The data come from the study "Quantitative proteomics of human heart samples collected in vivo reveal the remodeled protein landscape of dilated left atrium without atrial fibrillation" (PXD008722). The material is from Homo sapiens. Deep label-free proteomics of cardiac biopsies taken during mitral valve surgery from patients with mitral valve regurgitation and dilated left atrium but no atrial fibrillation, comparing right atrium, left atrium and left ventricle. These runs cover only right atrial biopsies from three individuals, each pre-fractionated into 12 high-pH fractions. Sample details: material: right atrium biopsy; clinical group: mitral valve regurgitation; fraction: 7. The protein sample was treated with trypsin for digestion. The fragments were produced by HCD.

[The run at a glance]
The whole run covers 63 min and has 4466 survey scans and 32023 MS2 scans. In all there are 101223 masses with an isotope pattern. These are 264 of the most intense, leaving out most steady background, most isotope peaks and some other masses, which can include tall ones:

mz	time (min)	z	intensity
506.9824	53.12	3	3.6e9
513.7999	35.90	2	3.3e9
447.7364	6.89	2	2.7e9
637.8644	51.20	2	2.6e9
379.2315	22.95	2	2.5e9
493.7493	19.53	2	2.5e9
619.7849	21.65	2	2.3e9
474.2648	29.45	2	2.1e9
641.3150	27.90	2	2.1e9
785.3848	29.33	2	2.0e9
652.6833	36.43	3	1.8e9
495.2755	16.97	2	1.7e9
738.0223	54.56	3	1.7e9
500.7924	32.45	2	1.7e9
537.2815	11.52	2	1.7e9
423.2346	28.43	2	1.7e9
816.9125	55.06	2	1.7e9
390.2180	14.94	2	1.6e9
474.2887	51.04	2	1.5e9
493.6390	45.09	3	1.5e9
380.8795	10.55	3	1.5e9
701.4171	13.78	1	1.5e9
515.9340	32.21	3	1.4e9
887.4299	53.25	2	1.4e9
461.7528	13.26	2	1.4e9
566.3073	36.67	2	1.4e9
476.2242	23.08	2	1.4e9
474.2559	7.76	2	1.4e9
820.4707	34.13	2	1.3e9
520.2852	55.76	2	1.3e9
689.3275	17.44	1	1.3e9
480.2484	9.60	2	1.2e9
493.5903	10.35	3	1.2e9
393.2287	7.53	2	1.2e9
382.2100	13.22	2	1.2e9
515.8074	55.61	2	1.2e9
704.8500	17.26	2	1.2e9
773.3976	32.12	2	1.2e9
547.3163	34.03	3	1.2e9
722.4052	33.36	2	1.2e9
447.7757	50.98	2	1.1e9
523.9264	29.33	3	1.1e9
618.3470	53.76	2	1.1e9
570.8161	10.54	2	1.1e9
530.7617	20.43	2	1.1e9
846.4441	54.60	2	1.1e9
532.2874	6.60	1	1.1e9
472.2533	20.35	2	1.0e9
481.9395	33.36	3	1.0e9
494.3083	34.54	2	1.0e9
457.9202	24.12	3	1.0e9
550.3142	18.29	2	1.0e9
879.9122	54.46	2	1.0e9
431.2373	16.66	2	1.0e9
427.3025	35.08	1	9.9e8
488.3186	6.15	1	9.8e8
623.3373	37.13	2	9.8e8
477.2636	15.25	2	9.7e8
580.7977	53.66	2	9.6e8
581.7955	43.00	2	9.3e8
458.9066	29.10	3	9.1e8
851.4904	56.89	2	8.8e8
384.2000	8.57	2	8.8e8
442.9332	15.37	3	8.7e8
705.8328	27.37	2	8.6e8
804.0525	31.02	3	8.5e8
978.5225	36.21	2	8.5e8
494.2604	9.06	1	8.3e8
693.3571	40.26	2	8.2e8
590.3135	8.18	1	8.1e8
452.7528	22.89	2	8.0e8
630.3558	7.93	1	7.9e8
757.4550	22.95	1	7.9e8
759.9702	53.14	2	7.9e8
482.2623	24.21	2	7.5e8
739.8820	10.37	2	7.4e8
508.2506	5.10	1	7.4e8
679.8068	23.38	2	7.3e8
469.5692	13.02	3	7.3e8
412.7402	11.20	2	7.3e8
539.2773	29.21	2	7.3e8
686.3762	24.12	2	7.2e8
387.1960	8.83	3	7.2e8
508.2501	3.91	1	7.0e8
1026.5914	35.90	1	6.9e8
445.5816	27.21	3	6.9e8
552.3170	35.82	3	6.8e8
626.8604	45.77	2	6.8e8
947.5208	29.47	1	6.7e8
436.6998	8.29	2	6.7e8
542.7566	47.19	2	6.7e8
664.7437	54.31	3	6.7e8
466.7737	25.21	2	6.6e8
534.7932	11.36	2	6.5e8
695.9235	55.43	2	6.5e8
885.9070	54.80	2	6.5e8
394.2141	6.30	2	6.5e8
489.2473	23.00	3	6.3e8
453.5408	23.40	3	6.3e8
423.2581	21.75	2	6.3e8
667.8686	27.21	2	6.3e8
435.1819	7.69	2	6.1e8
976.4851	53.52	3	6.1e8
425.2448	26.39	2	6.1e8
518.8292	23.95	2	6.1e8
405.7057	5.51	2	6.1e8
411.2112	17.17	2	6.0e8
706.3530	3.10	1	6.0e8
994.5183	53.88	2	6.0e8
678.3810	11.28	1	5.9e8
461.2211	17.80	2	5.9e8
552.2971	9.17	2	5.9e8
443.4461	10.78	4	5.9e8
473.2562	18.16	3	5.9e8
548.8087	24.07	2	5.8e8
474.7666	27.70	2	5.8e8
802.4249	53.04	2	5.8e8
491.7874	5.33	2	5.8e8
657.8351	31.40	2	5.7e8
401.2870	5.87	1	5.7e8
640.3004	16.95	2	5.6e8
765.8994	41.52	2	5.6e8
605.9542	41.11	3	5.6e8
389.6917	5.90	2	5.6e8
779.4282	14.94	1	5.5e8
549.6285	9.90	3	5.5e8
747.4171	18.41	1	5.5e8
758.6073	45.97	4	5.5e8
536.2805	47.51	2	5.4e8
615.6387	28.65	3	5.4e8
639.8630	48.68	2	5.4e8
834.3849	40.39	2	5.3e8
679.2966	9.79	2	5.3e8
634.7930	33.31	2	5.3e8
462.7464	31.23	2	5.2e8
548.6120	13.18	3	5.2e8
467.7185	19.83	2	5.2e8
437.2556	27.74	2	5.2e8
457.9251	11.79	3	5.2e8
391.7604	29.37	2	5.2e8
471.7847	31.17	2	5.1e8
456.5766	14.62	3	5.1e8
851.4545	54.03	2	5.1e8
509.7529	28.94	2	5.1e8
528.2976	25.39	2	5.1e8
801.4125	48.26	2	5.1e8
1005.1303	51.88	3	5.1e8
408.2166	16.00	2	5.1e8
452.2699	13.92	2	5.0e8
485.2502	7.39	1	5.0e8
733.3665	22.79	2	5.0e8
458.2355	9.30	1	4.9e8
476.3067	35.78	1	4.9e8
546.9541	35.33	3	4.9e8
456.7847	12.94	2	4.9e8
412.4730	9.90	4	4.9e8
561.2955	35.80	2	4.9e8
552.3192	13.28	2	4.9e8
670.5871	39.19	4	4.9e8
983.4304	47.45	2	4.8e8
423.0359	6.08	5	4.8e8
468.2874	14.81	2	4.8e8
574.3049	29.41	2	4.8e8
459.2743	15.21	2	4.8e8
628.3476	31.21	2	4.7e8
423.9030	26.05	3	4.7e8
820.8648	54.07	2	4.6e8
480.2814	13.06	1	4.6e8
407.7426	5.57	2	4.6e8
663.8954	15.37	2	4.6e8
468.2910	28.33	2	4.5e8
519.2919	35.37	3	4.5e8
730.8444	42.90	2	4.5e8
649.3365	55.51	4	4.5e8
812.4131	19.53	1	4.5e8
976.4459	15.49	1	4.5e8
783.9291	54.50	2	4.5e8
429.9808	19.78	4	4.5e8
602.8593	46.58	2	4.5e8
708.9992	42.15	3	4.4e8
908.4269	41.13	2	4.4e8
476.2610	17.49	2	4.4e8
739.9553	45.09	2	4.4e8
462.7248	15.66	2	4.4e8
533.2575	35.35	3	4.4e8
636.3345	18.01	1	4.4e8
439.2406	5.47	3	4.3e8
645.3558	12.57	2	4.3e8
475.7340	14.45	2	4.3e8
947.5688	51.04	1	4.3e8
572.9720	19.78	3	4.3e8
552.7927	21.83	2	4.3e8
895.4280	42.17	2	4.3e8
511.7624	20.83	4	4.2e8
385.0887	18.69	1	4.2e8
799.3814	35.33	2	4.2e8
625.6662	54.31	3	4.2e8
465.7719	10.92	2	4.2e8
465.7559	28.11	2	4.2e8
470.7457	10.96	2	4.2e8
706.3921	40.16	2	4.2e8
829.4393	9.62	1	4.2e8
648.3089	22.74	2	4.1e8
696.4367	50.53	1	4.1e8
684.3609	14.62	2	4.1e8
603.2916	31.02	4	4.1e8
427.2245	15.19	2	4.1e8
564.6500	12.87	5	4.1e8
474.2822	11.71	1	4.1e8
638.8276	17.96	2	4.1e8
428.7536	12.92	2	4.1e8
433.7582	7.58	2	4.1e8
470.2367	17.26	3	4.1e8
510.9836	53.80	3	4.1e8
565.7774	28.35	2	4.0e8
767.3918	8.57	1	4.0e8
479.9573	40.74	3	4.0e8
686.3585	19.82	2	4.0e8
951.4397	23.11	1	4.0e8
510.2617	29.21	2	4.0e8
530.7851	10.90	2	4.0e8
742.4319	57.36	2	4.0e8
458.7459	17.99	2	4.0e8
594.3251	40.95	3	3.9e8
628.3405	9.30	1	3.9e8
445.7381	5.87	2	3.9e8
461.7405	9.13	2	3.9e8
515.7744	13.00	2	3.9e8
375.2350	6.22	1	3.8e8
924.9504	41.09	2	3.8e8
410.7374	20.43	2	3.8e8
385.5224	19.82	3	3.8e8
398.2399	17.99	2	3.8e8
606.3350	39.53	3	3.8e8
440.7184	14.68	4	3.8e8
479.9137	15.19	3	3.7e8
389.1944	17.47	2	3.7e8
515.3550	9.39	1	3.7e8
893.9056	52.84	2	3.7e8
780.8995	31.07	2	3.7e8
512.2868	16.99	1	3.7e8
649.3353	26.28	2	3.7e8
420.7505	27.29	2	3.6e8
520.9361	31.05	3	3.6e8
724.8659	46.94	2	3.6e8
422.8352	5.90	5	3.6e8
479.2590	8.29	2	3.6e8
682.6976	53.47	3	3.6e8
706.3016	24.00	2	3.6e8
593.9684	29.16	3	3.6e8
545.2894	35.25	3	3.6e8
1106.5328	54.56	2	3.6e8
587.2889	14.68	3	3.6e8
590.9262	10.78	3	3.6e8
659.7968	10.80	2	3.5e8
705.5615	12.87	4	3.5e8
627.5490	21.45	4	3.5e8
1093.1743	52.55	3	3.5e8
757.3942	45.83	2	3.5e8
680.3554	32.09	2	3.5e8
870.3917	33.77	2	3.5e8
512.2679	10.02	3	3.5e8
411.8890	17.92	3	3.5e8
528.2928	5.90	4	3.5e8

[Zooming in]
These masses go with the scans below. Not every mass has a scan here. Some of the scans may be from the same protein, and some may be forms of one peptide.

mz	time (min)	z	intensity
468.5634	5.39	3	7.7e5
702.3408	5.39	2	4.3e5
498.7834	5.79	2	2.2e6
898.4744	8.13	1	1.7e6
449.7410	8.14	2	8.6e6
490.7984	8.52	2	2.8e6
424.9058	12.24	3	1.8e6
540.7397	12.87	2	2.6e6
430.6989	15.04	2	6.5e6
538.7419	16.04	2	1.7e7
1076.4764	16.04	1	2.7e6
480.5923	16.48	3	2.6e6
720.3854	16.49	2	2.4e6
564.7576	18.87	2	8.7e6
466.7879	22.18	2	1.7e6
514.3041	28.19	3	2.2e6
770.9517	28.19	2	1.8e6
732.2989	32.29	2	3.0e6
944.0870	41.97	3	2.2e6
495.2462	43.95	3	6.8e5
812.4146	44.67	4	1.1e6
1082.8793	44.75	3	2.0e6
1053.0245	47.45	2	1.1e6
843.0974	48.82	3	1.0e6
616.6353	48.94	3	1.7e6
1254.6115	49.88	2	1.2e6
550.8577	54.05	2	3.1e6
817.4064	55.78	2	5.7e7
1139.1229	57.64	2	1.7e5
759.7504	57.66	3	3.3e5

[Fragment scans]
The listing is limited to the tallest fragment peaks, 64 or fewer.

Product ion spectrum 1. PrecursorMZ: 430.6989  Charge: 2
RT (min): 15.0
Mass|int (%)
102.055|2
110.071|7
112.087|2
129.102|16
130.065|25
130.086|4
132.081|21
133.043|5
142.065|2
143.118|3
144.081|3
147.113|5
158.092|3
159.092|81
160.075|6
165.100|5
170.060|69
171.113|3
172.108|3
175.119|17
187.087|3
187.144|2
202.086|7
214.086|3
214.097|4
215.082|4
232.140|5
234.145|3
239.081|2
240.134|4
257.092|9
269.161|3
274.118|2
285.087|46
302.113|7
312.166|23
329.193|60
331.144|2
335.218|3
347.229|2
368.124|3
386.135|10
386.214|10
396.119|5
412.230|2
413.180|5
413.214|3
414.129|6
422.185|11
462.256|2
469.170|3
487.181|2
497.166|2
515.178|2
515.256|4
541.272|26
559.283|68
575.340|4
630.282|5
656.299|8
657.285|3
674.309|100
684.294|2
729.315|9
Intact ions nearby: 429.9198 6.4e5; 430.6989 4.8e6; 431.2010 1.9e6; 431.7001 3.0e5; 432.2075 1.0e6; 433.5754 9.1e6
Likeliest peptide: WDETPGR (prob. 90%)
Source protein: Splicing factor 3B subunit 1 (SF3B1, O75533)
Ion assignments:
175.119,y1
232.140,y2
329.193,y3
559.283,y5
674.309,y6
302.113,b2
158.092,y1-NH3
312.166,y3-NH3
412.230,y4-H2O
413.214,y4-NH3
541.272,y5-H2O
656.299,y6-H2O
657.285,y6-NH3
274.118,a2
422.185,precursor-NH3 2+
102.055,imm E
112.087,imm R-NH3
159.092,imm W

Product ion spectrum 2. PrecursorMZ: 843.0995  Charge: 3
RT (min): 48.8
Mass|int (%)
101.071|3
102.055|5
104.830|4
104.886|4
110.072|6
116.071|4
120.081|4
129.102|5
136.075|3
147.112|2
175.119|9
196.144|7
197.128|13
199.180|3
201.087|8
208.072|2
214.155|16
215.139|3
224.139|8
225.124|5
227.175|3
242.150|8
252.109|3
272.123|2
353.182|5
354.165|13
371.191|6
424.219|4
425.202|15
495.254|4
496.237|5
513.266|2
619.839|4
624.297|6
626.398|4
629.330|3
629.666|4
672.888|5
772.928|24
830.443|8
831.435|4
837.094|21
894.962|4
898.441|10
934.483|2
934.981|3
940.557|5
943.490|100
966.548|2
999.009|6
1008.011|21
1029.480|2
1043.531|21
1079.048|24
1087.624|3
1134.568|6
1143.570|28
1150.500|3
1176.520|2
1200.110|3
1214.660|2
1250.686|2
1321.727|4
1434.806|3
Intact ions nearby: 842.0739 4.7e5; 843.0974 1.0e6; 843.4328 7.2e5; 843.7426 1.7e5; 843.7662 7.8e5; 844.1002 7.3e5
Likeliest peptide: QLEAAEPEDAELTFGSGRPQLLR (prob. 99%)
Source protein: KN motif and ankyrin repeat domain-containing protein 4 (KANK4, Q5T7N3)
Ion assignments:
175.119,y1
626.398,y5
672.888,y12 2+
772.928,y14 2+
830.443,y15 2+
894.962,y16 2+
943.490,y17 2+
1008.011,y18 2+
1043.531,y19 2+
1079.048,y20 2+
1143.570,y21 2+
1200.110,y22 2+
242.150,b2
371.191,b3
513.266,b5
966.548,y9-NH3
1214.660,y11-NH3
934.483,y17-H2O 2+
934.981,y17-NH3 2+
999.009,y18-H2O 2+
1134.568,y21-H2O 2+
224.139,b2-H2O
225.124,b2-NH3
353.182,b3-H2O
354.165,b3-NH3
424.219,b4-H2O
425.202,b4-NH3
495.254,b5-H2O
496.237,b5-NH3
624.297,b6-H2O
101.071,a1
214.155,a2
837.094,precursor-H2O 3+
197.128,internal LT-H2O
199.180,internal LL-CO
201.087,internal EA
215.139,internal LT
227.175,internal LL
272.123,internal EAA
102.055,imm E
120.081,imm F

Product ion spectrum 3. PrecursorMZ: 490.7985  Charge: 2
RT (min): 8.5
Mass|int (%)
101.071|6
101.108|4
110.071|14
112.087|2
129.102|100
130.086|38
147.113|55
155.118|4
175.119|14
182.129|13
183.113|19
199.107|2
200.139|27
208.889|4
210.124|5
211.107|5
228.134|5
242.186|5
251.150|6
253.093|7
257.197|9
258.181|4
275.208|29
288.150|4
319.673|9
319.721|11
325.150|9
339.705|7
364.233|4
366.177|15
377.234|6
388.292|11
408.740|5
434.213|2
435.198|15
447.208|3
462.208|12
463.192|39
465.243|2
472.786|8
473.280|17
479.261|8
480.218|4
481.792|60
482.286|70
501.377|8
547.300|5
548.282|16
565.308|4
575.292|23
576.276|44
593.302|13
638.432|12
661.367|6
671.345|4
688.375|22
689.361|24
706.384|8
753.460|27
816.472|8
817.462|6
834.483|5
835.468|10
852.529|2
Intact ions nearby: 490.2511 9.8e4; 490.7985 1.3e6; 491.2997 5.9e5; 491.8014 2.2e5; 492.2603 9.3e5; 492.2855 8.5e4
Likeliest peptide: QVDHLIKK (prob. 99%)
Source protein: FAST kinase domain-containing protein 4 (TBRG4, Q969Z0)
Ion assignments:
147.113,y1
275.208,y2
388.292,y3
501.377,y4
638.432,y5
319.721,y5 2+
753.460,y6
377.234,y6 2+
852.529,y7
228.134,b2
480.218,b4
593.302,b5
706.384,b6
834.483,b7
129.102,y1-H2O
130.086,y1-NH3
257.197,y2-H2O
258.181,y2-NH3
210.124,b2-H2O
211.107,b2-NH3
325.150,b3-H2O
462.208,b4-H2O
463.192,b4-NH3
575.292,b5-H2O
576.276,b5-NH3
288.150,b5-H2O 2+
688.375,b6-H2O
689.361,b6-NH3
816.472,b7-H2O
817.462,b7-NH3
408.740,b7-H2O 2+
101.071,a1
200.139,a2
565.308,a5
481.792,precursor-H2O 2+
482.286,precursor-NH3 2+
242.186,internal IK
251.150,internal HL
253.093,internal DH
364.233,internal HLI
366.177,internal DHL
465.243,internal VDHL
479.261,internal DHLI
101.108,imm K
110.071,imm H

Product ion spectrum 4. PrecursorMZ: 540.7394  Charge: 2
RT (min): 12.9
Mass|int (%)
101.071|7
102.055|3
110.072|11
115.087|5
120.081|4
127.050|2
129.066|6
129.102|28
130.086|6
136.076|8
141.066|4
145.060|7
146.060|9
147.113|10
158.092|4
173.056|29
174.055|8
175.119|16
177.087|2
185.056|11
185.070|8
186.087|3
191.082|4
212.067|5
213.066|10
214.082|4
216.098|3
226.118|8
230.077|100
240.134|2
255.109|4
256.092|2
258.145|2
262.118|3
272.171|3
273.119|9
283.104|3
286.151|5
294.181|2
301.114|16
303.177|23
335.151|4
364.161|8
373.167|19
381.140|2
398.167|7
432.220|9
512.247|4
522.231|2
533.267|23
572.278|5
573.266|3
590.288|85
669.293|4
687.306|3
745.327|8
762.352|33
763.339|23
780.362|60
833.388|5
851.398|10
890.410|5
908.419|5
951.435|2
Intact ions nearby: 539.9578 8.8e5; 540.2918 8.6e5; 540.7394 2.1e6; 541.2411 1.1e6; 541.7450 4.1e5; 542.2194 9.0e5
Likeliest peptide: DGGAW(kyn)GTEQR (prob. 90%)
Source protein: Galectin-1 (LGALS1, P09382)
Ion assignments:
175.119,y1
303.177,y2
432.220,y3
533.267,y4
590.288,y5
780.362,y6
851.398,y7
908.419,y8
173.056,b2
230.077,b3
301.114,b4
158.092,y1-NH3
286.151,y2-NH3
572.278,y5-H2O
573.266,y5-NH3
762.352,y6-H2O
763.339,y6-NH3
833.388,y7-H2O
890.410,y8-H2O
212.067,b3-H2O
283.104,b4-H2O
145.060,a2
273.119,a4
129.066,internal GA
186.087,internal GGA
262.118,internal AW(kyn)
101.071,imm Q
102.055,imm E

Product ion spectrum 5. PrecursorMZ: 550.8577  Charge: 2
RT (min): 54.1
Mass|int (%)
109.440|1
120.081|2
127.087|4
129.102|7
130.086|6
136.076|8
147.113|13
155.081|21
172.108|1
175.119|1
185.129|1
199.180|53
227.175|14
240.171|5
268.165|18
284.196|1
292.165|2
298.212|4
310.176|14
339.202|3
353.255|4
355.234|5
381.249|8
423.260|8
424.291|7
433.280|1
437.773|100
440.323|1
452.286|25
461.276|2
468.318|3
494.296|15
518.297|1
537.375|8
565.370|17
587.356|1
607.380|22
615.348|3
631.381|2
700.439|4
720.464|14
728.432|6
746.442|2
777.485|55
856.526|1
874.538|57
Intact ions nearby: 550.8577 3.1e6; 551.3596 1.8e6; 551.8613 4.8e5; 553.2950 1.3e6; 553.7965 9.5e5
Likeliest peptide: LLPGILALYK (prob. 99%)
Source protein: Maestro heat-like repeat-containing protein family member 1 (MROH1, Q8NDA8)
Ion assignments:
147.113,y1
310.176,y2
423.260,y3
494.296,y4
607.380,y5
720.464,y6
777.485,y7
874.538,y8
437.773,y8 2+
227.175,b2
381.249,b4
129.102,y1-H2O
130.086,y1-NH3
292.165,y2-H2O
199.180,a2
353.255,a4
127.087,internal PG-CO
155.081,internal PG
185.129,internal LA
268.165,internal LPG
284.196,internal GIL
298.212,internal ILA
355.234,internal GILA
452.286,internal PGILA
461.276,internal LALY
565.370,internal PGILAL
136.076,imm Y

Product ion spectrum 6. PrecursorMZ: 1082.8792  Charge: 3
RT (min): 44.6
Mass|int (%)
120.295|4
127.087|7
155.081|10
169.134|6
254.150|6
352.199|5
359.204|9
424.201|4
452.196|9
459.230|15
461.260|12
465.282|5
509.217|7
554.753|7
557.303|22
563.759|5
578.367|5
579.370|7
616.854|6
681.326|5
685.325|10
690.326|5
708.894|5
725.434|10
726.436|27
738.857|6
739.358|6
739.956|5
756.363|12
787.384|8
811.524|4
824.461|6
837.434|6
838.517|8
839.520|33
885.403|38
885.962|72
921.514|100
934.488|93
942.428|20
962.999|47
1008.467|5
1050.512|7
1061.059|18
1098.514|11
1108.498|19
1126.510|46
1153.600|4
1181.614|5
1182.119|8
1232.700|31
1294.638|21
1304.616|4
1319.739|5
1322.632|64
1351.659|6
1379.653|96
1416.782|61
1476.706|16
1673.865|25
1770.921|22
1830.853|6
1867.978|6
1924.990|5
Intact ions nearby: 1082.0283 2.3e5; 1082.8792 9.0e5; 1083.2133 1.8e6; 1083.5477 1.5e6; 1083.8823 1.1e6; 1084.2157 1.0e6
Likeliest peptide: RGSGTPEAEGPSPVGPPPC(cam)PSPTIPGPLPTPSR (prob. 99%)
Source protein: Calcium/calmodulin-dependent protein kinase type II subunit beta (CAMK2B, Q13554)
Ion assignments:
359.204,y3
557.303,y5
824.461,y8
921.514,y9
461.260,y9 2+
1232.700,y12
616.854,y12 2+
1319.739,y13
1416.782,y14
708.894,y14 2+
1673.865,y16
837.434,y16 2+
1770.921,y17
885.962,y17 2+
1867.978,y18
934.488,y18 2+
1924.990,y19
962.999,y19 2+
1061.059,y21 2+
1181.614,y24 2+
459.230,b5
685.325,b7
756.363,b8
885.403,b9
942.428,b10
1126.510,b12
563.759,b12 2+
1322.632,b14
1379.653,b15
690.326,b15 2+
1476.706,b16
738.857,b16 2+
787.384,b17 2+
1830.853,b19
1108.498,b12-H2O
554.753,b12-H2O 2+
1304.616,b14-H2O
681.326,b15-H2O 2+
1098.514,a12
1294.638,a14
1351.659,a15
127.087,internal GP-CO
155.081,internal GP
254.150,internal PVG
452.196,internal PPPC(cam)
739.358,b16 2+ M+1
1182.119,y24 2+ M+1

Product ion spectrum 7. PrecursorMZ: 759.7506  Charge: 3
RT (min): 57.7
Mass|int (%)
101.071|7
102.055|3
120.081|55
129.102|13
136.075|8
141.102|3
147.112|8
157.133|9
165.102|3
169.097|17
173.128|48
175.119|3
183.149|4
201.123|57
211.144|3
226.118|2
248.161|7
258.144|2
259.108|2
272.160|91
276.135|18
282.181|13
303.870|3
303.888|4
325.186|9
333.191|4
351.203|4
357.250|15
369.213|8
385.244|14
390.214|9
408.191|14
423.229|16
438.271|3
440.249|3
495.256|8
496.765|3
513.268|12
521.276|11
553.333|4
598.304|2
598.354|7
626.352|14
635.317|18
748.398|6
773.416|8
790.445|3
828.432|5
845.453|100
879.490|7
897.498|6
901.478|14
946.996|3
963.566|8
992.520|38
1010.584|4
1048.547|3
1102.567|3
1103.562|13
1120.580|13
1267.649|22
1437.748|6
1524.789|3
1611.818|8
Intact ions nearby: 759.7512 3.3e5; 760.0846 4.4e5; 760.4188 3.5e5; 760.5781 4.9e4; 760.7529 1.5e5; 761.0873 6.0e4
Likeliest peptide: TVAIPALSSGIFQFPLNLC(cam)TK (prob. 99%)
Source protein: Protein mono-ADP-ribosyltransferase PARP9 (PARP9, Q8IXQ6)
Ion assignments:
147.112,y1
248.161,y2
408.191,y3
521.276,y4
635.317,y5
748.398,y6
845.453,y7
423.229,y7 2+
992.520,y8
496.765,y8 2+
1120.580,y9
1267.649,y10
1437.748,y12
1524.789,y13
1611.818,y14
946.996,y17 2+
201.123,b2
272.160,b3
385.244,b4
553.333,b6
897.498,b10
1010.584,b11
129.102,y1-H2O
828.432,y7-NH3
1102.567,y9-H2O
1103.562,y9-NH3
879.490,b10-H2O
173.128,a2
357.250,a4
141.102,internal PA-CO
169.097,internal PA
183.149,internal IP-CO
211.144,internal IP
258.144,internal SGI
276.135,internal FQ
282.181,internal AIP
325.186,internal PLN
369.213,internal PALS
438.271,internal PLNL
513.268,internal PALSSG
598.304,internal PLNLC(cam)
101.071,imm Q
120.081,imm F

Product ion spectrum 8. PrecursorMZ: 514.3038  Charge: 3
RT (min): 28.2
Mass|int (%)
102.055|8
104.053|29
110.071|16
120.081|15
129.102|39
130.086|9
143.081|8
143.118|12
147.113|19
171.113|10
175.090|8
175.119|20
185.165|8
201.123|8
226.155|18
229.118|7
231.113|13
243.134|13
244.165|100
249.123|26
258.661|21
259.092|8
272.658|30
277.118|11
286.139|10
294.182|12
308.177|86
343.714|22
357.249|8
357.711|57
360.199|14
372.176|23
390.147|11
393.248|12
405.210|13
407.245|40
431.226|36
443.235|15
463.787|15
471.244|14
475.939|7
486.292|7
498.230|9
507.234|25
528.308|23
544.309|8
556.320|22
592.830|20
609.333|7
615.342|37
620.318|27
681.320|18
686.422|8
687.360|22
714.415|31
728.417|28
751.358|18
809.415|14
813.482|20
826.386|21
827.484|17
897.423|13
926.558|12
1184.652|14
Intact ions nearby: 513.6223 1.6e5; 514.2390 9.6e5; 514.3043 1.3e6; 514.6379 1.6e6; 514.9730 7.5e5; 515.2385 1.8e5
Likeliest peptide: HRHIAVVLEEIPK (prob. 99%)
Source protein: Syntaxin-binding protein 3 (STXBP3, O00186)
Ion assignments:
147.113,y1
244.165,y2
357.249,y3
486.292,y4
728.417,y6
827.484,y7
431.226,b3
544.309,b4
272.658,b4 2+
615.342,b5
308.177,b5 2+
714.415,b6
357.711,b6 2+
813.482,b7
407.245,b7 2+
926.558,b8
463.787,b8 2+
528.308,b9 2+
1184.652,b10
592.830,b10 2+
129.102,y1-H2O
130.086,y1-NH3
226.155,y2-H2O
686.422,a6
143.118,internal AV-CO
171.113,internal AV
243.134,internal LE
259.092,internal EE
372.176,internal LEE
471.244,internal VLEE
102.055,imm E
110.071,imm H

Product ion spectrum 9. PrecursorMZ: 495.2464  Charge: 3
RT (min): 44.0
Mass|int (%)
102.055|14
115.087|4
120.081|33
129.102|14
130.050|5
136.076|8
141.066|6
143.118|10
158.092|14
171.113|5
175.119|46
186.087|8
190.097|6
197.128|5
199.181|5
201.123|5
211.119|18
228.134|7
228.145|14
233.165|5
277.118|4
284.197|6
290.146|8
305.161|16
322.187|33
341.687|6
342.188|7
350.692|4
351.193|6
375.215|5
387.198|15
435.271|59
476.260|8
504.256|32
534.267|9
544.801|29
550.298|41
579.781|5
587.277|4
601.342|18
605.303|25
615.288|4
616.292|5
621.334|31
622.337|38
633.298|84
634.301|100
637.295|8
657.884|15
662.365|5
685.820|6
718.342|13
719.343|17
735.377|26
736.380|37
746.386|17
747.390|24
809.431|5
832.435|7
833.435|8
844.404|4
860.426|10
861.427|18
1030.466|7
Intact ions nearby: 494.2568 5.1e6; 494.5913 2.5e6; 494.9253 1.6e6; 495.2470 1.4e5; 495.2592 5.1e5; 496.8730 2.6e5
Likeliest peptide: LPDGYEFKFPN(deam)R (prob. 99%)
Source protein: Galectin-1 (LGALS1, P09382)
Ion assignments:
175.119,y1
290.146,y2
387.198,y3
534.267,y4
662.365,y5
809.431,y6
579.781,y9 2+
637.295,y10 2+
685.820,y11 2+
158.092,y1-NH3
102.055,imm E
120.081,imm F
136.076,imm Y

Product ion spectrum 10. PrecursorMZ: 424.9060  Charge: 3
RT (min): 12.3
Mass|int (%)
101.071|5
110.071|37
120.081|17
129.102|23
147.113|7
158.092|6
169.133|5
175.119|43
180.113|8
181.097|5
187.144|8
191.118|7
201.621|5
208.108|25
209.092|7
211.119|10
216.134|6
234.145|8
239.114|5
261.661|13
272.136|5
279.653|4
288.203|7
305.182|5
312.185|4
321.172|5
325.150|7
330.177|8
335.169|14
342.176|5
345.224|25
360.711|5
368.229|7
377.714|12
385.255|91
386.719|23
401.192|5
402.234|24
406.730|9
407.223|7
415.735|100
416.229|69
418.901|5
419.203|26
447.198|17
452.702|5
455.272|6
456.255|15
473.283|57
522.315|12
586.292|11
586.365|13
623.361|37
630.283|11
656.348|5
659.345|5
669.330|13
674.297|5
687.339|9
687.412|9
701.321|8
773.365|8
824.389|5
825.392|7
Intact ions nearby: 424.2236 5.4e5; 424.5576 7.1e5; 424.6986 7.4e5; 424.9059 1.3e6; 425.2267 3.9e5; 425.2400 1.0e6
Likeliest peptide: RDKGETIQGLR (prob. 99%)
Source protein: Translation initiation factor eIF2B subunit alpha (EIF2B1, Q14232)
Ion assignments:
175.119,y1
288.203,y2
345.224,y3
473.283,y4
586.365,y5
687.412,y6
272.136,b2
586.292,b5
687.339,b6
158.092,y1-NH3
455.272,y4-H2O
456.255,y4-NH3
669.330,b6-H2O
335.169,b6-H2O 2+
659.345,a6
418.901,precursor-H2O 3+
101.071,imm Q

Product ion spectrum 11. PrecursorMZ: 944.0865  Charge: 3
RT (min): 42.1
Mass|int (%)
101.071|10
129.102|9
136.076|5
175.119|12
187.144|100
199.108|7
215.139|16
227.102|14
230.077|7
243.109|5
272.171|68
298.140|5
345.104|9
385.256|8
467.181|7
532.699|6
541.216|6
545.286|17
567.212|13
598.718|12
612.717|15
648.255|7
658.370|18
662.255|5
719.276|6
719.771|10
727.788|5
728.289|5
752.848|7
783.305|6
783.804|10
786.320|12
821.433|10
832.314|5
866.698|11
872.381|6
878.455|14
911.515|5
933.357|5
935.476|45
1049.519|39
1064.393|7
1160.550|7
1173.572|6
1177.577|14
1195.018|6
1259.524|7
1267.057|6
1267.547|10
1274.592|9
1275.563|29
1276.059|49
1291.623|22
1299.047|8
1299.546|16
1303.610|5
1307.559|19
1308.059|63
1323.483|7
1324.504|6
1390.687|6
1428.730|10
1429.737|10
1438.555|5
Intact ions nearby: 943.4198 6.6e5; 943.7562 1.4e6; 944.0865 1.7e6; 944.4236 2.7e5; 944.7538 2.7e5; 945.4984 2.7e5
Likeliest peptide: TIPEAC(cam)RGDM(ox)MC(cam)VNQNGGYLC(cam)IPR with an M+2 precursor (prob. 55%) or TIPEAC(cam)RGDMM(ox)C(cam)VNQNGGYLC(cam)IPR with an M+2 precursor (prob. 40%)
Positional isomers that this scan does not fully resolve.
Source protein: Fibulin-5 (FBLN5, Q9UBX5)
Ion assignments, taking the likeliest candidate:
175.119,y1
272.171,y2
385.256,y3
545.286,y4
658.370,y5
821.433,y6
878.455,y7
935.476,y8
1049.519,y9
1177.577,y10
1291.623,y11
1390.687,y12
1307.559,y22 2+
215.139,b2
1438.555,b12
1160.550,y10-NH3
1274.592,y11-NH3
1275.563,y22-CH4SO 2+
1299.047,y22-NH3 2+
187.144,a2
199.108,internal PE-CO
227.102,internal PE
243.109,internal NQ
298.140,internal PEA
101.071,imm Q
136.076,imm Y
1276.059,y22-CH4SO 2+ M+1
1299.546,y22-NH3 2+ M+1
1308.059,y22 2+ M+1

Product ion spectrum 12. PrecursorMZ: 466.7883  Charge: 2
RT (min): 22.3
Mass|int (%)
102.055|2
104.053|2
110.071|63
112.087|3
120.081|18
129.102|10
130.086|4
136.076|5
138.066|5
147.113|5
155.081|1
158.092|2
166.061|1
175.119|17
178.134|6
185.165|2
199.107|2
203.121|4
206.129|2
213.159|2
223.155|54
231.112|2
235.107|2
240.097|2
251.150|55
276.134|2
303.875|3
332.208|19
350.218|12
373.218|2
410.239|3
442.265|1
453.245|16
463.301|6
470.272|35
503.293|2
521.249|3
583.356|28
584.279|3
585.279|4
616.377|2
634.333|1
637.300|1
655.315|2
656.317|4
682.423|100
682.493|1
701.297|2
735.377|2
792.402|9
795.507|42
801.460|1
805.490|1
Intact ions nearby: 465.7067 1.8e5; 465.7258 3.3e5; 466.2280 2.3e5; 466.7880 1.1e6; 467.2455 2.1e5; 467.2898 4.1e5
Likeliest peptide: HLVLPPTR (prob. 99%)
Source protein: 5'(3')-deoxyribonucleotidase, cytosolic type (NT5C, Q8TCD5)
Ion assignments:
175.119,y1
373.218,y3
470.272,y4
583.356,y5
682.423,y6
795.507,y7
251.150,b2
350.218,b3
463.301,b4
158.092,y1-NH3
453.245,y4-NH3
332.208,b3-H2O
223.155,a2
185.165,internal LV-CO
199.107,internal PT
213.159,internal LV
110.071,imm H
112.087,imm R-NH3

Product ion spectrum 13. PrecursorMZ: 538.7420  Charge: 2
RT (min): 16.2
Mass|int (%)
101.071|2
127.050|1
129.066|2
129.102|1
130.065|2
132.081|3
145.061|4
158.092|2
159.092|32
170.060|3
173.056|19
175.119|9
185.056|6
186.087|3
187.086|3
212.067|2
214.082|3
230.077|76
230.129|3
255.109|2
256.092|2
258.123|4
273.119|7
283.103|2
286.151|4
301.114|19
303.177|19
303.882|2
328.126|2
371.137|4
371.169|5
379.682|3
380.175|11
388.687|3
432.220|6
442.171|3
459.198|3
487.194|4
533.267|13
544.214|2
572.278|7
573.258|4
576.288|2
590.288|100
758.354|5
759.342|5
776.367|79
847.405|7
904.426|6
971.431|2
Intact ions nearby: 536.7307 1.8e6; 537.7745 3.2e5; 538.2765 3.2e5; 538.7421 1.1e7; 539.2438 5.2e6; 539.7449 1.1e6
Compared with scan 4, the neutral mass is about 3.99 Da lighter. The peaks in common include that scan's b2, b3, b4, y1, y2, y3, y4 and y5. Shifted by that mass: scan 4's y6 to 776.367, y7 to 847.405, y8 to 904.426.
Likeliest peptide: DGGAWGTEQR (prob. 99%)
Source protein: Galectin-1 (LGALS1, P09382)
Ion assignments:
175.119,y1
303.177,y2
432.220,y3
533.267,y4
590.288,y5
776.367,y6
388.687,y6 2+
847.405,y7
904.426,y8
173.056,b2
230.077,b3
301.114,b4
487.194,b5
544.214,b6
158.092,y1-NH3
286.151,y2-NH3
572.278,y5-H2O
573.258,y5-NH3
758.354,y6-H2O
759.342,y6-NH3
379.682,y6-H2O 2+
380.175,y6-NH3 2+
212.067,b3-H2O
283.103,b4-H2O
145.061,a2
273.119,a4
459.198,a5
129.066,internal GA
186.087,internal GGA
230.129,internal AW-CO
258.123,internal AW
101.071,imm Q
159.092,imm W

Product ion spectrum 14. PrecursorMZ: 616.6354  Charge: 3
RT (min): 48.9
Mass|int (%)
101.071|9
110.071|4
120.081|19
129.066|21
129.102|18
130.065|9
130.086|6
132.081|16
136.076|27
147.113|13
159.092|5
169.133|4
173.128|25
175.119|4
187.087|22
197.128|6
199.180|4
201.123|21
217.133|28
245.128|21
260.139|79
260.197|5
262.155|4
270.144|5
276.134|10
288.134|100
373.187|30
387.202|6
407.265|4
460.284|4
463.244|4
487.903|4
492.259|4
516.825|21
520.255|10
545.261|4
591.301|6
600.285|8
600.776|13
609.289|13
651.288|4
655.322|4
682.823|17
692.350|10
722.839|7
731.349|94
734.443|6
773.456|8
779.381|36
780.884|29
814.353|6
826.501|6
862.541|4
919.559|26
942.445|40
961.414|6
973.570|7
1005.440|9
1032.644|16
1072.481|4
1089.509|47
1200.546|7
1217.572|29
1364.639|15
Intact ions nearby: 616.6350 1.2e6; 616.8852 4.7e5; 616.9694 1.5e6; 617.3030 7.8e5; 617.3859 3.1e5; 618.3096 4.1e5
Likeliest peptide: TWVPFQFYSTQC(cam)RK (prob. 99%)
Source protein: Netrin-1 (NTN1, O95631)
Ion assignments:
147.113,y1
463.244,y3
591.301,y4
692.350,y5
779.381,y6
942.445,y7
1089.509,y8
545.261,y8 2+
1217.572,y9
609.289,y9 2+
1364.639,y10
682.823,y10 2+
731.349,y11 2+
487.903,y11 3+
780.884,y12 2+
288.134,b2
387.202,b3
129.102,y1-H2O
130.086,y1-NH3
1072.481,y8-NH3
1200.546,y9-NH3
600.285,y9-H2O 2+
600.776,y9-NH3 2+
722.839,y11-NH3 2+
260.139,a2
169.133,internal VP-CO
197.128,internal VP
217.133,internal PF-CO
245.128,internal PF
276.134,internal FQ
373.187,internal PFQ
520.255,internal PFQF
101.071,imm Q
120.081,imm F
136.076,imm Y
159.092,imm W

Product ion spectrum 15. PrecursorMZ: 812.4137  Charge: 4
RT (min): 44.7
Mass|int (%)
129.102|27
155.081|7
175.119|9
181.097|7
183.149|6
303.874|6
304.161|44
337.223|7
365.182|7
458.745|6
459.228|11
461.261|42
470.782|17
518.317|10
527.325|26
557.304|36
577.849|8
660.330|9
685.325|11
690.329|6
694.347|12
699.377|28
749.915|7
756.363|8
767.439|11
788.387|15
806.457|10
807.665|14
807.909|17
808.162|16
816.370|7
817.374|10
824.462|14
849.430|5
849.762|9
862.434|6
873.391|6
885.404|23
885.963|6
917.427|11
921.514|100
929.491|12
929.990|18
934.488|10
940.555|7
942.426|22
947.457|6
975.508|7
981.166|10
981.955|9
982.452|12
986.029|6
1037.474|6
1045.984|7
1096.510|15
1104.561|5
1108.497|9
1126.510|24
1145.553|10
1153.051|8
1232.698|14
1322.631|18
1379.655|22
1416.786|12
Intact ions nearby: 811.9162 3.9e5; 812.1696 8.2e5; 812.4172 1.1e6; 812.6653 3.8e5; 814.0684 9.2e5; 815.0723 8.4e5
The same neutral mass as scan 6, in a different charge state and at about the same time. Recurring here: scan 6's y5, y8, y9, y9 2+, y12, y14, y17 2+ and y18 2+.
Likeliest peptide: RGSGTPEAEGPSPVGPPPC(cam)PSPTIPGPLPTPSR (prob. 99%)
Source protein: Calcium/calmodulin-dependent protein kinase type II subunit beta (CAMK2B, Q13554)
Ion assignments:
175.119,y1
557.304,y5
767.439,y7
824.462,y8
921.514,y9
461.261,y9 2+
1232.698,y12
1416.786,y14
885.963,y17 2+
934.488,y18 2+
459.228,b5
685.325,b7
756.363,b8
885.404,b9
942.426,b10
1126.510,b12
1322.631,b14
1379.655,b15
690.329,b15 2+
806.457,y8-H2O
1108.497,b12-H2O
807.909,precursor-H2O 4+
155.081,internal GP
808.162,precursor-H2O 4+ M+1

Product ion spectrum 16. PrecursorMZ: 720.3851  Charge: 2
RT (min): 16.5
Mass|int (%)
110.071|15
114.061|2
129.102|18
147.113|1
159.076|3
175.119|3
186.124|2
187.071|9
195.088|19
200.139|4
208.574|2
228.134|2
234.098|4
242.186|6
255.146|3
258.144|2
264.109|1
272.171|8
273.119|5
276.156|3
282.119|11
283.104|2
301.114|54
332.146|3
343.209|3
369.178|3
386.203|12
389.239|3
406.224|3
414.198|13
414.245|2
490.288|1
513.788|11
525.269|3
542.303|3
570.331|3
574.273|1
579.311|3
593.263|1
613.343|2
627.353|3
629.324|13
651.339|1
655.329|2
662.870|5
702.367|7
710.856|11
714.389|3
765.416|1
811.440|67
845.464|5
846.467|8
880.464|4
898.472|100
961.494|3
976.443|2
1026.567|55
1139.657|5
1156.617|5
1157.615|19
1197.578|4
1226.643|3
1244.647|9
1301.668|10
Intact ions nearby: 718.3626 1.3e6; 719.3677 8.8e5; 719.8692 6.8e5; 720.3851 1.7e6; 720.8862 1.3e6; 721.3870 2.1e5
Likeliest peptide: DANIKSPTAQAAPR (prob. 99%)
Source protein: Isoform 2 of KH domain-containing RNA-binding protein QKI (QKI, Q96PU8-3) (or a close relative)
Ion assignments:
175.119,y1
272.171,y2
343.209,y3
414.245,y4
613.343,y6
714.389,y7
811.440,y8
406.224,y8 2+
1026.567,y10
513.788,y10 2+
1139.657,y11
570.331,y11 2+
627.353,y12 2+
662.870,y13 2+
187.071,b2
301.114,b3
414.198,b4
629.324,b6
898.472,b9
255.146,y2-NH3
283.104,b3-H2O
525.269,b5-NH3
159.076,a2
273.119,a3
386.203,a4
200.139,internal NI-CO
228.134,internal NI
242.186,internal IK

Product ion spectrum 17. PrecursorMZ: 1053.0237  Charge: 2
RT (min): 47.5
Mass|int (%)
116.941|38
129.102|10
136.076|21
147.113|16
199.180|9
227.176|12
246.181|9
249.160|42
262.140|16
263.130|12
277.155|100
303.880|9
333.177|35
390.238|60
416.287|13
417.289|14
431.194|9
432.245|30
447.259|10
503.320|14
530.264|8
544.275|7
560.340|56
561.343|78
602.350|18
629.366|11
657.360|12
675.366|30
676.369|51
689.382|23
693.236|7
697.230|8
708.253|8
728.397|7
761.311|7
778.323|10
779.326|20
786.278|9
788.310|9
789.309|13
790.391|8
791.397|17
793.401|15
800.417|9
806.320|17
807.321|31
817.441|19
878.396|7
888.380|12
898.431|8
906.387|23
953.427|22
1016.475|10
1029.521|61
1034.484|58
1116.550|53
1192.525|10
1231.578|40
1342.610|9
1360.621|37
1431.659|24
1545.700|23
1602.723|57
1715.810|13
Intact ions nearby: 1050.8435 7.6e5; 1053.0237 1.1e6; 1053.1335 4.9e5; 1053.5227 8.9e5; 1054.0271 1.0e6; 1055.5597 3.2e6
Likeliest peptide: YLLLGNAEDSPDQSGIVADK (prob. 99%)
Source protein: Netrin-1 (NTN1, O95631)
Ion assignments:
147.113,y1
262.140,y2
333.177,y3
432.245,y4
602.350,y6
689.382,y7
817.441,y8
1029.521,y10
1116.550,y11
1231.578,y12
1360.621,y13
1431.659,y14
1545.700,y15
1602.723,y16
1715.810,y17
277.155,b2
390.238,b3
503.320,b4
560.340,b5
129.102,y1-H2O
800.417,y8-NH3
1342.610,y13-H2O
657.360,b6-NH3
728.397,b7-NH3
249.160,a2
199.180,internal LL-CO
227.176,internal LL
136.076,imm Y

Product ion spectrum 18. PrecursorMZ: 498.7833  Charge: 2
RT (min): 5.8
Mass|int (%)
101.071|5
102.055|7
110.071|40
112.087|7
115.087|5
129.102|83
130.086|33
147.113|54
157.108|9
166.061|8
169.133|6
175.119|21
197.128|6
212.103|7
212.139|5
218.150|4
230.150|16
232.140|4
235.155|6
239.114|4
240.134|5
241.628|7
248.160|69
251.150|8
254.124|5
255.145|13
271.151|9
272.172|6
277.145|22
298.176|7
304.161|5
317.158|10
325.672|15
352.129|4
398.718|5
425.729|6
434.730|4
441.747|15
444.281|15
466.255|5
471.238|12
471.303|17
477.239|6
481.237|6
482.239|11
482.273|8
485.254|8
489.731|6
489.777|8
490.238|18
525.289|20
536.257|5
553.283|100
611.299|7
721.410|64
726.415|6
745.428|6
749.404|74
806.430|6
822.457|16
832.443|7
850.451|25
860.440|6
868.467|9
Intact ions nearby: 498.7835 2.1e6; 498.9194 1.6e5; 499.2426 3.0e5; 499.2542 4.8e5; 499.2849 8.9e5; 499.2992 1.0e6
Likeliest peptide: RNPNAPVTK (prob. 99%)
Source protein: Pleckstrin homology domain-containing family A member 6 (PLEKHA6, Q9Y2H5)
Ion assignments:
147.113,y1
248.160,y2
444.281,y4
726.415,y7
271.151,b2
241.628,b4 2+
553.283,b5
277.145,b5 2+
325.672,b6 2+
749.404,b7
850.451,b8
425.729,b8 2+
129.102,y1-H2O
130.086,y1-NH3
230.150,y2-H2O
254.124,b2-NH3
536.257,b5-NH3
317.158,b6-NH3 2+
832.443,b8-H2O
525.289,a5
721.410,a7
822.457,a8
489.777,precursor-H2O 2+
169.133,internal PV-CO
197.128,internal PV
212.103,internal NP
298.176,internal PVT
112.087,imm R-NH3

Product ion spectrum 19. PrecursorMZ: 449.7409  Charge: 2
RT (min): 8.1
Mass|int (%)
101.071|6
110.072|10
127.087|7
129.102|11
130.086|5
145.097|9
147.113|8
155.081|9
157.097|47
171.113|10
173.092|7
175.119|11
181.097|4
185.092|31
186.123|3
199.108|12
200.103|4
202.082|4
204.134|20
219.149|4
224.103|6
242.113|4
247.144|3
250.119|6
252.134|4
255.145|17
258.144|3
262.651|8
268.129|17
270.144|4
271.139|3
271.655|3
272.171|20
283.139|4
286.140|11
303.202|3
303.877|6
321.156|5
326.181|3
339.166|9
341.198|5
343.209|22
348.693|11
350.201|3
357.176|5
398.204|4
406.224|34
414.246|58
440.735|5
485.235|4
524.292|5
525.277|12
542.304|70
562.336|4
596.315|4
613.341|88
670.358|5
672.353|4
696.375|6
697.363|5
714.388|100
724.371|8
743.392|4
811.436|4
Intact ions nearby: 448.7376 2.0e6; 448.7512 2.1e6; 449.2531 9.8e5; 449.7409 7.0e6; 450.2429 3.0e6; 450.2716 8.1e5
Against scan 16, the neutral mass is about 541.29 Da lighter. Recurring here: that scan's y1, y2, y3, y4, y6, y7, y8 and y8 2+. Moved by the same mass: scan 16's b9 to 357.176 (b4 here).
Likeliest peptide: SPTAQAAPR (prob. 99%)
Source protein: Isoform 2 of KH domain-containing RNA-binding protein QKI (QKI, Q96PU8-3) (or a close relative)
Ion assignments:
175.119,y1
272.171,y2
343.209,y3
414.246,y4
542.304,y5
271.655,y5 2+
613.341,y6
714.388,y7
811.436,y8
406.224,y8 2+
185.092,b2
286.140,b3
357.176,b4
485.235,b5
255.145,y2-NH3
326.181,y3-NH3
525.277,y5-NH3
596.315,y6-NH3
696.375,y7-H2O
697.363,y7-NH3
348.693,y7-H2O 2+
268.129,b3-H2O
339.166,b4-H2O
157.097,a2
258.144,a3
440.735,precursor-H2O 2+
145.097,internal TA-CO
155.081,internal TA-H2O
171.113,internal PT-CO
173.092,internal TA
181.097,internal PT-H2O
199.108,internal PT
200.103,internal AQ
252.134,internal PTA-H2O
270.144,internal PTA
271.139,internal AQA
398.204,internal PTAQ
101.071,imm Q

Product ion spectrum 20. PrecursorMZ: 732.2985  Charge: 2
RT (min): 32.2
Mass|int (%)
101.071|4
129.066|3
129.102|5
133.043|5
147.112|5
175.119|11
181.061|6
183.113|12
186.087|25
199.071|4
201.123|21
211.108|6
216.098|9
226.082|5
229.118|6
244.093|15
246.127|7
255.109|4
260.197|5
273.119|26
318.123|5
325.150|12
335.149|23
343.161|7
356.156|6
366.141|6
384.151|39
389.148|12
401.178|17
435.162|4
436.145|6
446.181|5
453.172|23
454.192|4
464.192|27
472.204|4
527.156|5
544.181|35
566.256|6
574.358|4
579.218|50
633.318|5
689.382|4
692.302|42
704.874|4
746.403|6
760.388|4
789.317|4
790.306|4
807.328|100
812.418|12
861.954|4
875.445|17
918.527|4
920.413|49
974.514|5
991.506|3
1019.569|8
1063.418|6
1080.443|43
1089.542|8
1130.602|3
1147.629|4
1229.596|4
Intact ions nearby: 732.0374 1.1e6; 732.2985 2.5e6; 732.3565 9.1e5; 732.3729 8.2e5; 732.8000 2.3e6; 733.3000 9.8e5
Likeliest peptide: (pyro)-QSGQC(cam)LDIDEC(cam)R (prob. 99%)
Source protein: Fibulin-5 (FBLN5, Q9UBX5)
Ion assignments:
175.119,y1
335.149,y2
464.192,y3
579.218,y4
692.302,y5
807.328,y6
920.413,y7
1080.443,y8
199.071,b2
384.151,b4
544.181,b5
318.123,y2-NH3
446.181,y3-H2O
789.317,y6-H2O
790.306,y6-NH3
1063.418,y8-NH3
181.061,b2-H2O
366.141,b4-H2O
527.156,b5-NH3
356.156,a4
186.087,internal GQ
201.123,internal LD-CO
229.118,internal LD
255.109,internal SGQ-H2O
273.119,internal SGQ
389.148,internal C(cam)LD
101.071,imm Q
133.043,imm C(cam)

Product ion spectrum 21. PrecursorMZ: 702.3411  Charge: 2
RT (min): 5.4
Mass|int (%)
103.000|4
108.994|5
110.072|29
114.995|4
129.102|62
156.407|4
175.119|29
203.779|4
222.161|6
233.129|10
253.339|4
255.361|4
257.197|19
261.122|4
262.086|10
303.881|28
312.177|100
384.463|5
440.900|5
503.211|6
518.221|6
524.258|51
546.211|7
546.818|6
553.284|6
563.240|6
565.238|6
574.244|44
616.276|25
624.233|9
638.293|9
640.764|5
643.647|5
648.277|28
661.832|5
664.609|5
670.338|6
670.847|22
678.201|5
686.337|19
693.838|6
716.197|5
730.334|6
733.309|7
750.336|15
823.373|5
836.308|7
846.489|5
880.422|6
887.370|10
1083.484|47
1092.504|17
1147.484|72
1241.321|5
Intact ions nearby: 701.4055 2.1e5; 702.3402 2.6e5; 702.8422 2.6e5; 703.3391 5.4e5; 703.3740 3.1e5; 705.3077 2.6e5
Likeliest peptide: KKPYTM(ox)DPDHR (prob. 99%)
Source protein: AP-3 complex subunit beta-1 (AP3B1, O00203)
Ion assignments:
175.119,y1
312.177,y2
524.258,y4
887.370,y7
1147.484,y9
574.244,y9 2+
638.293,y10 2+
257.197,b2
880.422,b7
1092.504,b9
823.373,y7-CH4SO
1083.484,y9-CH4SO
565.238,y9-H2O 2+
670.338,precursor-CH4SO 2+
233.129,internal PY-CO
261.122,internal PY
624.233,internal PYTM(ox)D
110.072,imm H

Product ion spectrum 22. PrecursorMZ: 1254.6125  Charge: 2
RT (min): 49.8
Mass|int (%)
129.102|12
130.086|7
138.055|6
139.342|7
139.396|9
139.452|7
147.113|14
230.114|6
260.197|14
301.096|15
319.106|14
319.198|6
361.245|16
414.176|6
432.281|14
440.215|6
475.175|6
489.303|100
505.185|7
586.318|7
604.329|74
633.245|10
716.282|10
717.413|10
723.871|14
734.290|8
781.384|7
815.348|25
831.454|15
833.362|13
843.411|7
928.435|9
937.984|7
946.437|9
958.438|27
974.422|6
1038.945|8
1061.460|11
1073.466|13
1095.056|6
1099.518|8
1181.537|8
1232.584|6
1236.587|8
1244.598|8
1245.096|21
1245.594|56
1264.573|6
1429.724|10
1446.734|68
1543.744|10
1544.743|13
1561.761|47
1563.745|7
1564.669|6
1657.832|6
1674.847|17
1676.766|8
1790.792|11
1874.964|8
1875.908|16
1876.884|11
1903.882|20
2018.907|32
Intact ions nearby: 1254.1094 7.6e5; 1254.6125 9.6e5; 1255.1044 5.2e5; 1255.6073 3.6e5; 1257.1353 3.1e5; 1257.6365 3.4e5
Likeliest peptide: GTC(cam)WQTVIDGRC(cam)EININ(deam)GATLK with an M+1 precursor (prob. 90%)
Source protein: Fibrillin-1 (FBN1, P35555)
Ion assignments:
147.113,y1
260.197,y2
361.245,y3
432.281,y4
489.303,y5
604.329,y6
717.413,y7
831.454,y8
1446.734,y13
723.871,y13 2+
1561.761,y14
781.384,y14 2+
1674.847,y15
1874.964,y17
937.984,y17 2+
1095.056,y19 2+
319.106,b3
505.185,b4
633.245,b5
734.290,b6
833.362,b7
946.437,b8
1790.792,b15
1903.882,b16
2018.907,b17
129.102,y1-H2O
130.086,y1-NH3
586.318,y6-H2O
1543.744,y14-H2O
1544.743,y14-NH3
1657.832,y15-NH3
301.096,b3-H2O
716.282,b6-H2O
815.348,b7-H2O
928.435,b8-H2O
1245.096,precursor-H2O 2+
1245.594,precursor-NH3 2+
230.114,internal QT
475.175,internal C(cam)WQ

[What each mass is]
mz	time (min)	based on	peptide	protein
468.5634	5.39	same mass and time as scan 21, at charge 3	KKPYTM(ox)DPDHR	AP3B1
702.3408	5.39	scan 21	KKPYTM(ox)DPDHR	AP3B1
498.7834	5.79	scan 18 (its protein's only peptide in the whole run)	RNPNAPVTK	PLEKHA6 (rests on one peptide)
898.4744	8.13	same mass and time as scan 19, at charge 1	SPTAQAAPR	QKI (or a close relative)
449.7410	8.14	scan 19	SPTAQAAPR	QKI (or a close relative)
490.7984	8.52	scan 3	QVDHLIKK	TBRG4
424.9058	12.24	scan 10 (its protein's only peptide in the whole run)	RDKGETIQGLR	EIF2B1 (rests on one peptide)
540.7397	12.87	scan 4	DGGAW(kyn)GTEQR	LGALS1
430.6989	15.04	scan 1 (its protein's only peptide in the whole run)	WDETPGR	SF3B1 (rests on one peptide)
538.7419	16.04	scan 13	DGGAWGTEQR	LGALS1
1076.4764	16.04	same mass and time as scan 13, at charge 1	DGGAWGTEQR	LGALS1
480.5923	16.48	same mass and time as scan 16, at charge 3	DANIKSPTAQAAPR	QKI (or a close relative)
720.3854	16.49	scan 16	DANIKSPTAQAAPR	QKI (or a close relative)
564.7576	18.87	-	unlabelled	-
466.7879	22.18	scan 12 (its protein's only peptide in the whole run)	HLVLPPTR	NT5C (rests on one peptide)
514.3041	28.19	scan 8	HRHIAVVLEEIPK	STXBP3
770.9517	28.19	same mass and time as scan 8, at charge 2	HRHIAVVLEEIPK	STXBP3
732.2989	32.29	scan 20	(pyro)-QSGQC(cam)LDIDEC(cam)R	FBLN5
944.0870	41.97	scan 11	TIPEAC(cam)RGDM(ox)MC(cam)VNQNGGYLC(cam)IPR with an M+2 precursor (site uncertain)	FBLN5
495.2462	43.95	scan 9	LPDGYEFKFPN(deam)R	LGALS1
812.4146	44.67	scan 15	RGSGTPEAEGPSPVGPPPC(cam)PSPTIPGPLPTPSR	CAMK2B
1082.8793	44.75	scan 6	RGSGTPEAEGPSPVGPPPC(cam)PSPTIPGPLPTPSR	CAMK2B
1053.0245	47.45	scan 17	YLLLGNAEDSPDQSGIVADK	NTN1
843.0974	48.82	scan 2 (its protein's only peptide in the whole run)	QLEAAEPEDAELTFGSGRPQLLR	KANK4 (rests on one peptide)
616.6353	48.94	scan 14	TWVPFQFYSTQC(cam)RK	NTN1
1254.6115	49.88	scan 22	GTC(cam)WQTVIDGRC(cam)EININ(deam)GATLK with an M+1 precursor	FBN1
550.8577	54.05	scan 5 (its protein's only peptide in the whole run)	LLPGILALYK	MROH1 (rests on one peptide)
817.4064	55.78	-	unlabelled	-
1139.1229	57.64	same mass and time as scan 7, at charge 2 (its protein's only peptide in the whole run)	TVAIPALSSGIFQFPLNLC(cam)TK	PARP9 (rests on one peptide)
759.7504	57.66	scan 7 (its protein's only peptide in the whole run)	TVAIPALSSGIFQFPLNLC(cam)TK	PARP9 (rests on one peptide)

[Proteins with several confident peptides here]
- Scans 4, 9 and 13: 2 peptides of Galectin-1 (LGALS1, P09382). These scans cover residues 65-74 and 101-112 of its 135 residues.
- Scans 11 and 20: 2 peptides of Fibulin-5 (FBLN5, Q9UBX5). These scans cover residues 36-71 of its 448 residues.
- Scans 14 and 17: 2 peptides of Netrin-1 (NTN1, O95631). These scans cover residues 170-183 and 555-574 of its 604 residues.
- Scans 16 and 19: 2 peptides of Isoform 2 of KH domain-containing RNA-binding protein QKI (QKI, Q96PU8-3). These scans cover residues 206-219 of its 333 residues. Each could also come from a close relative.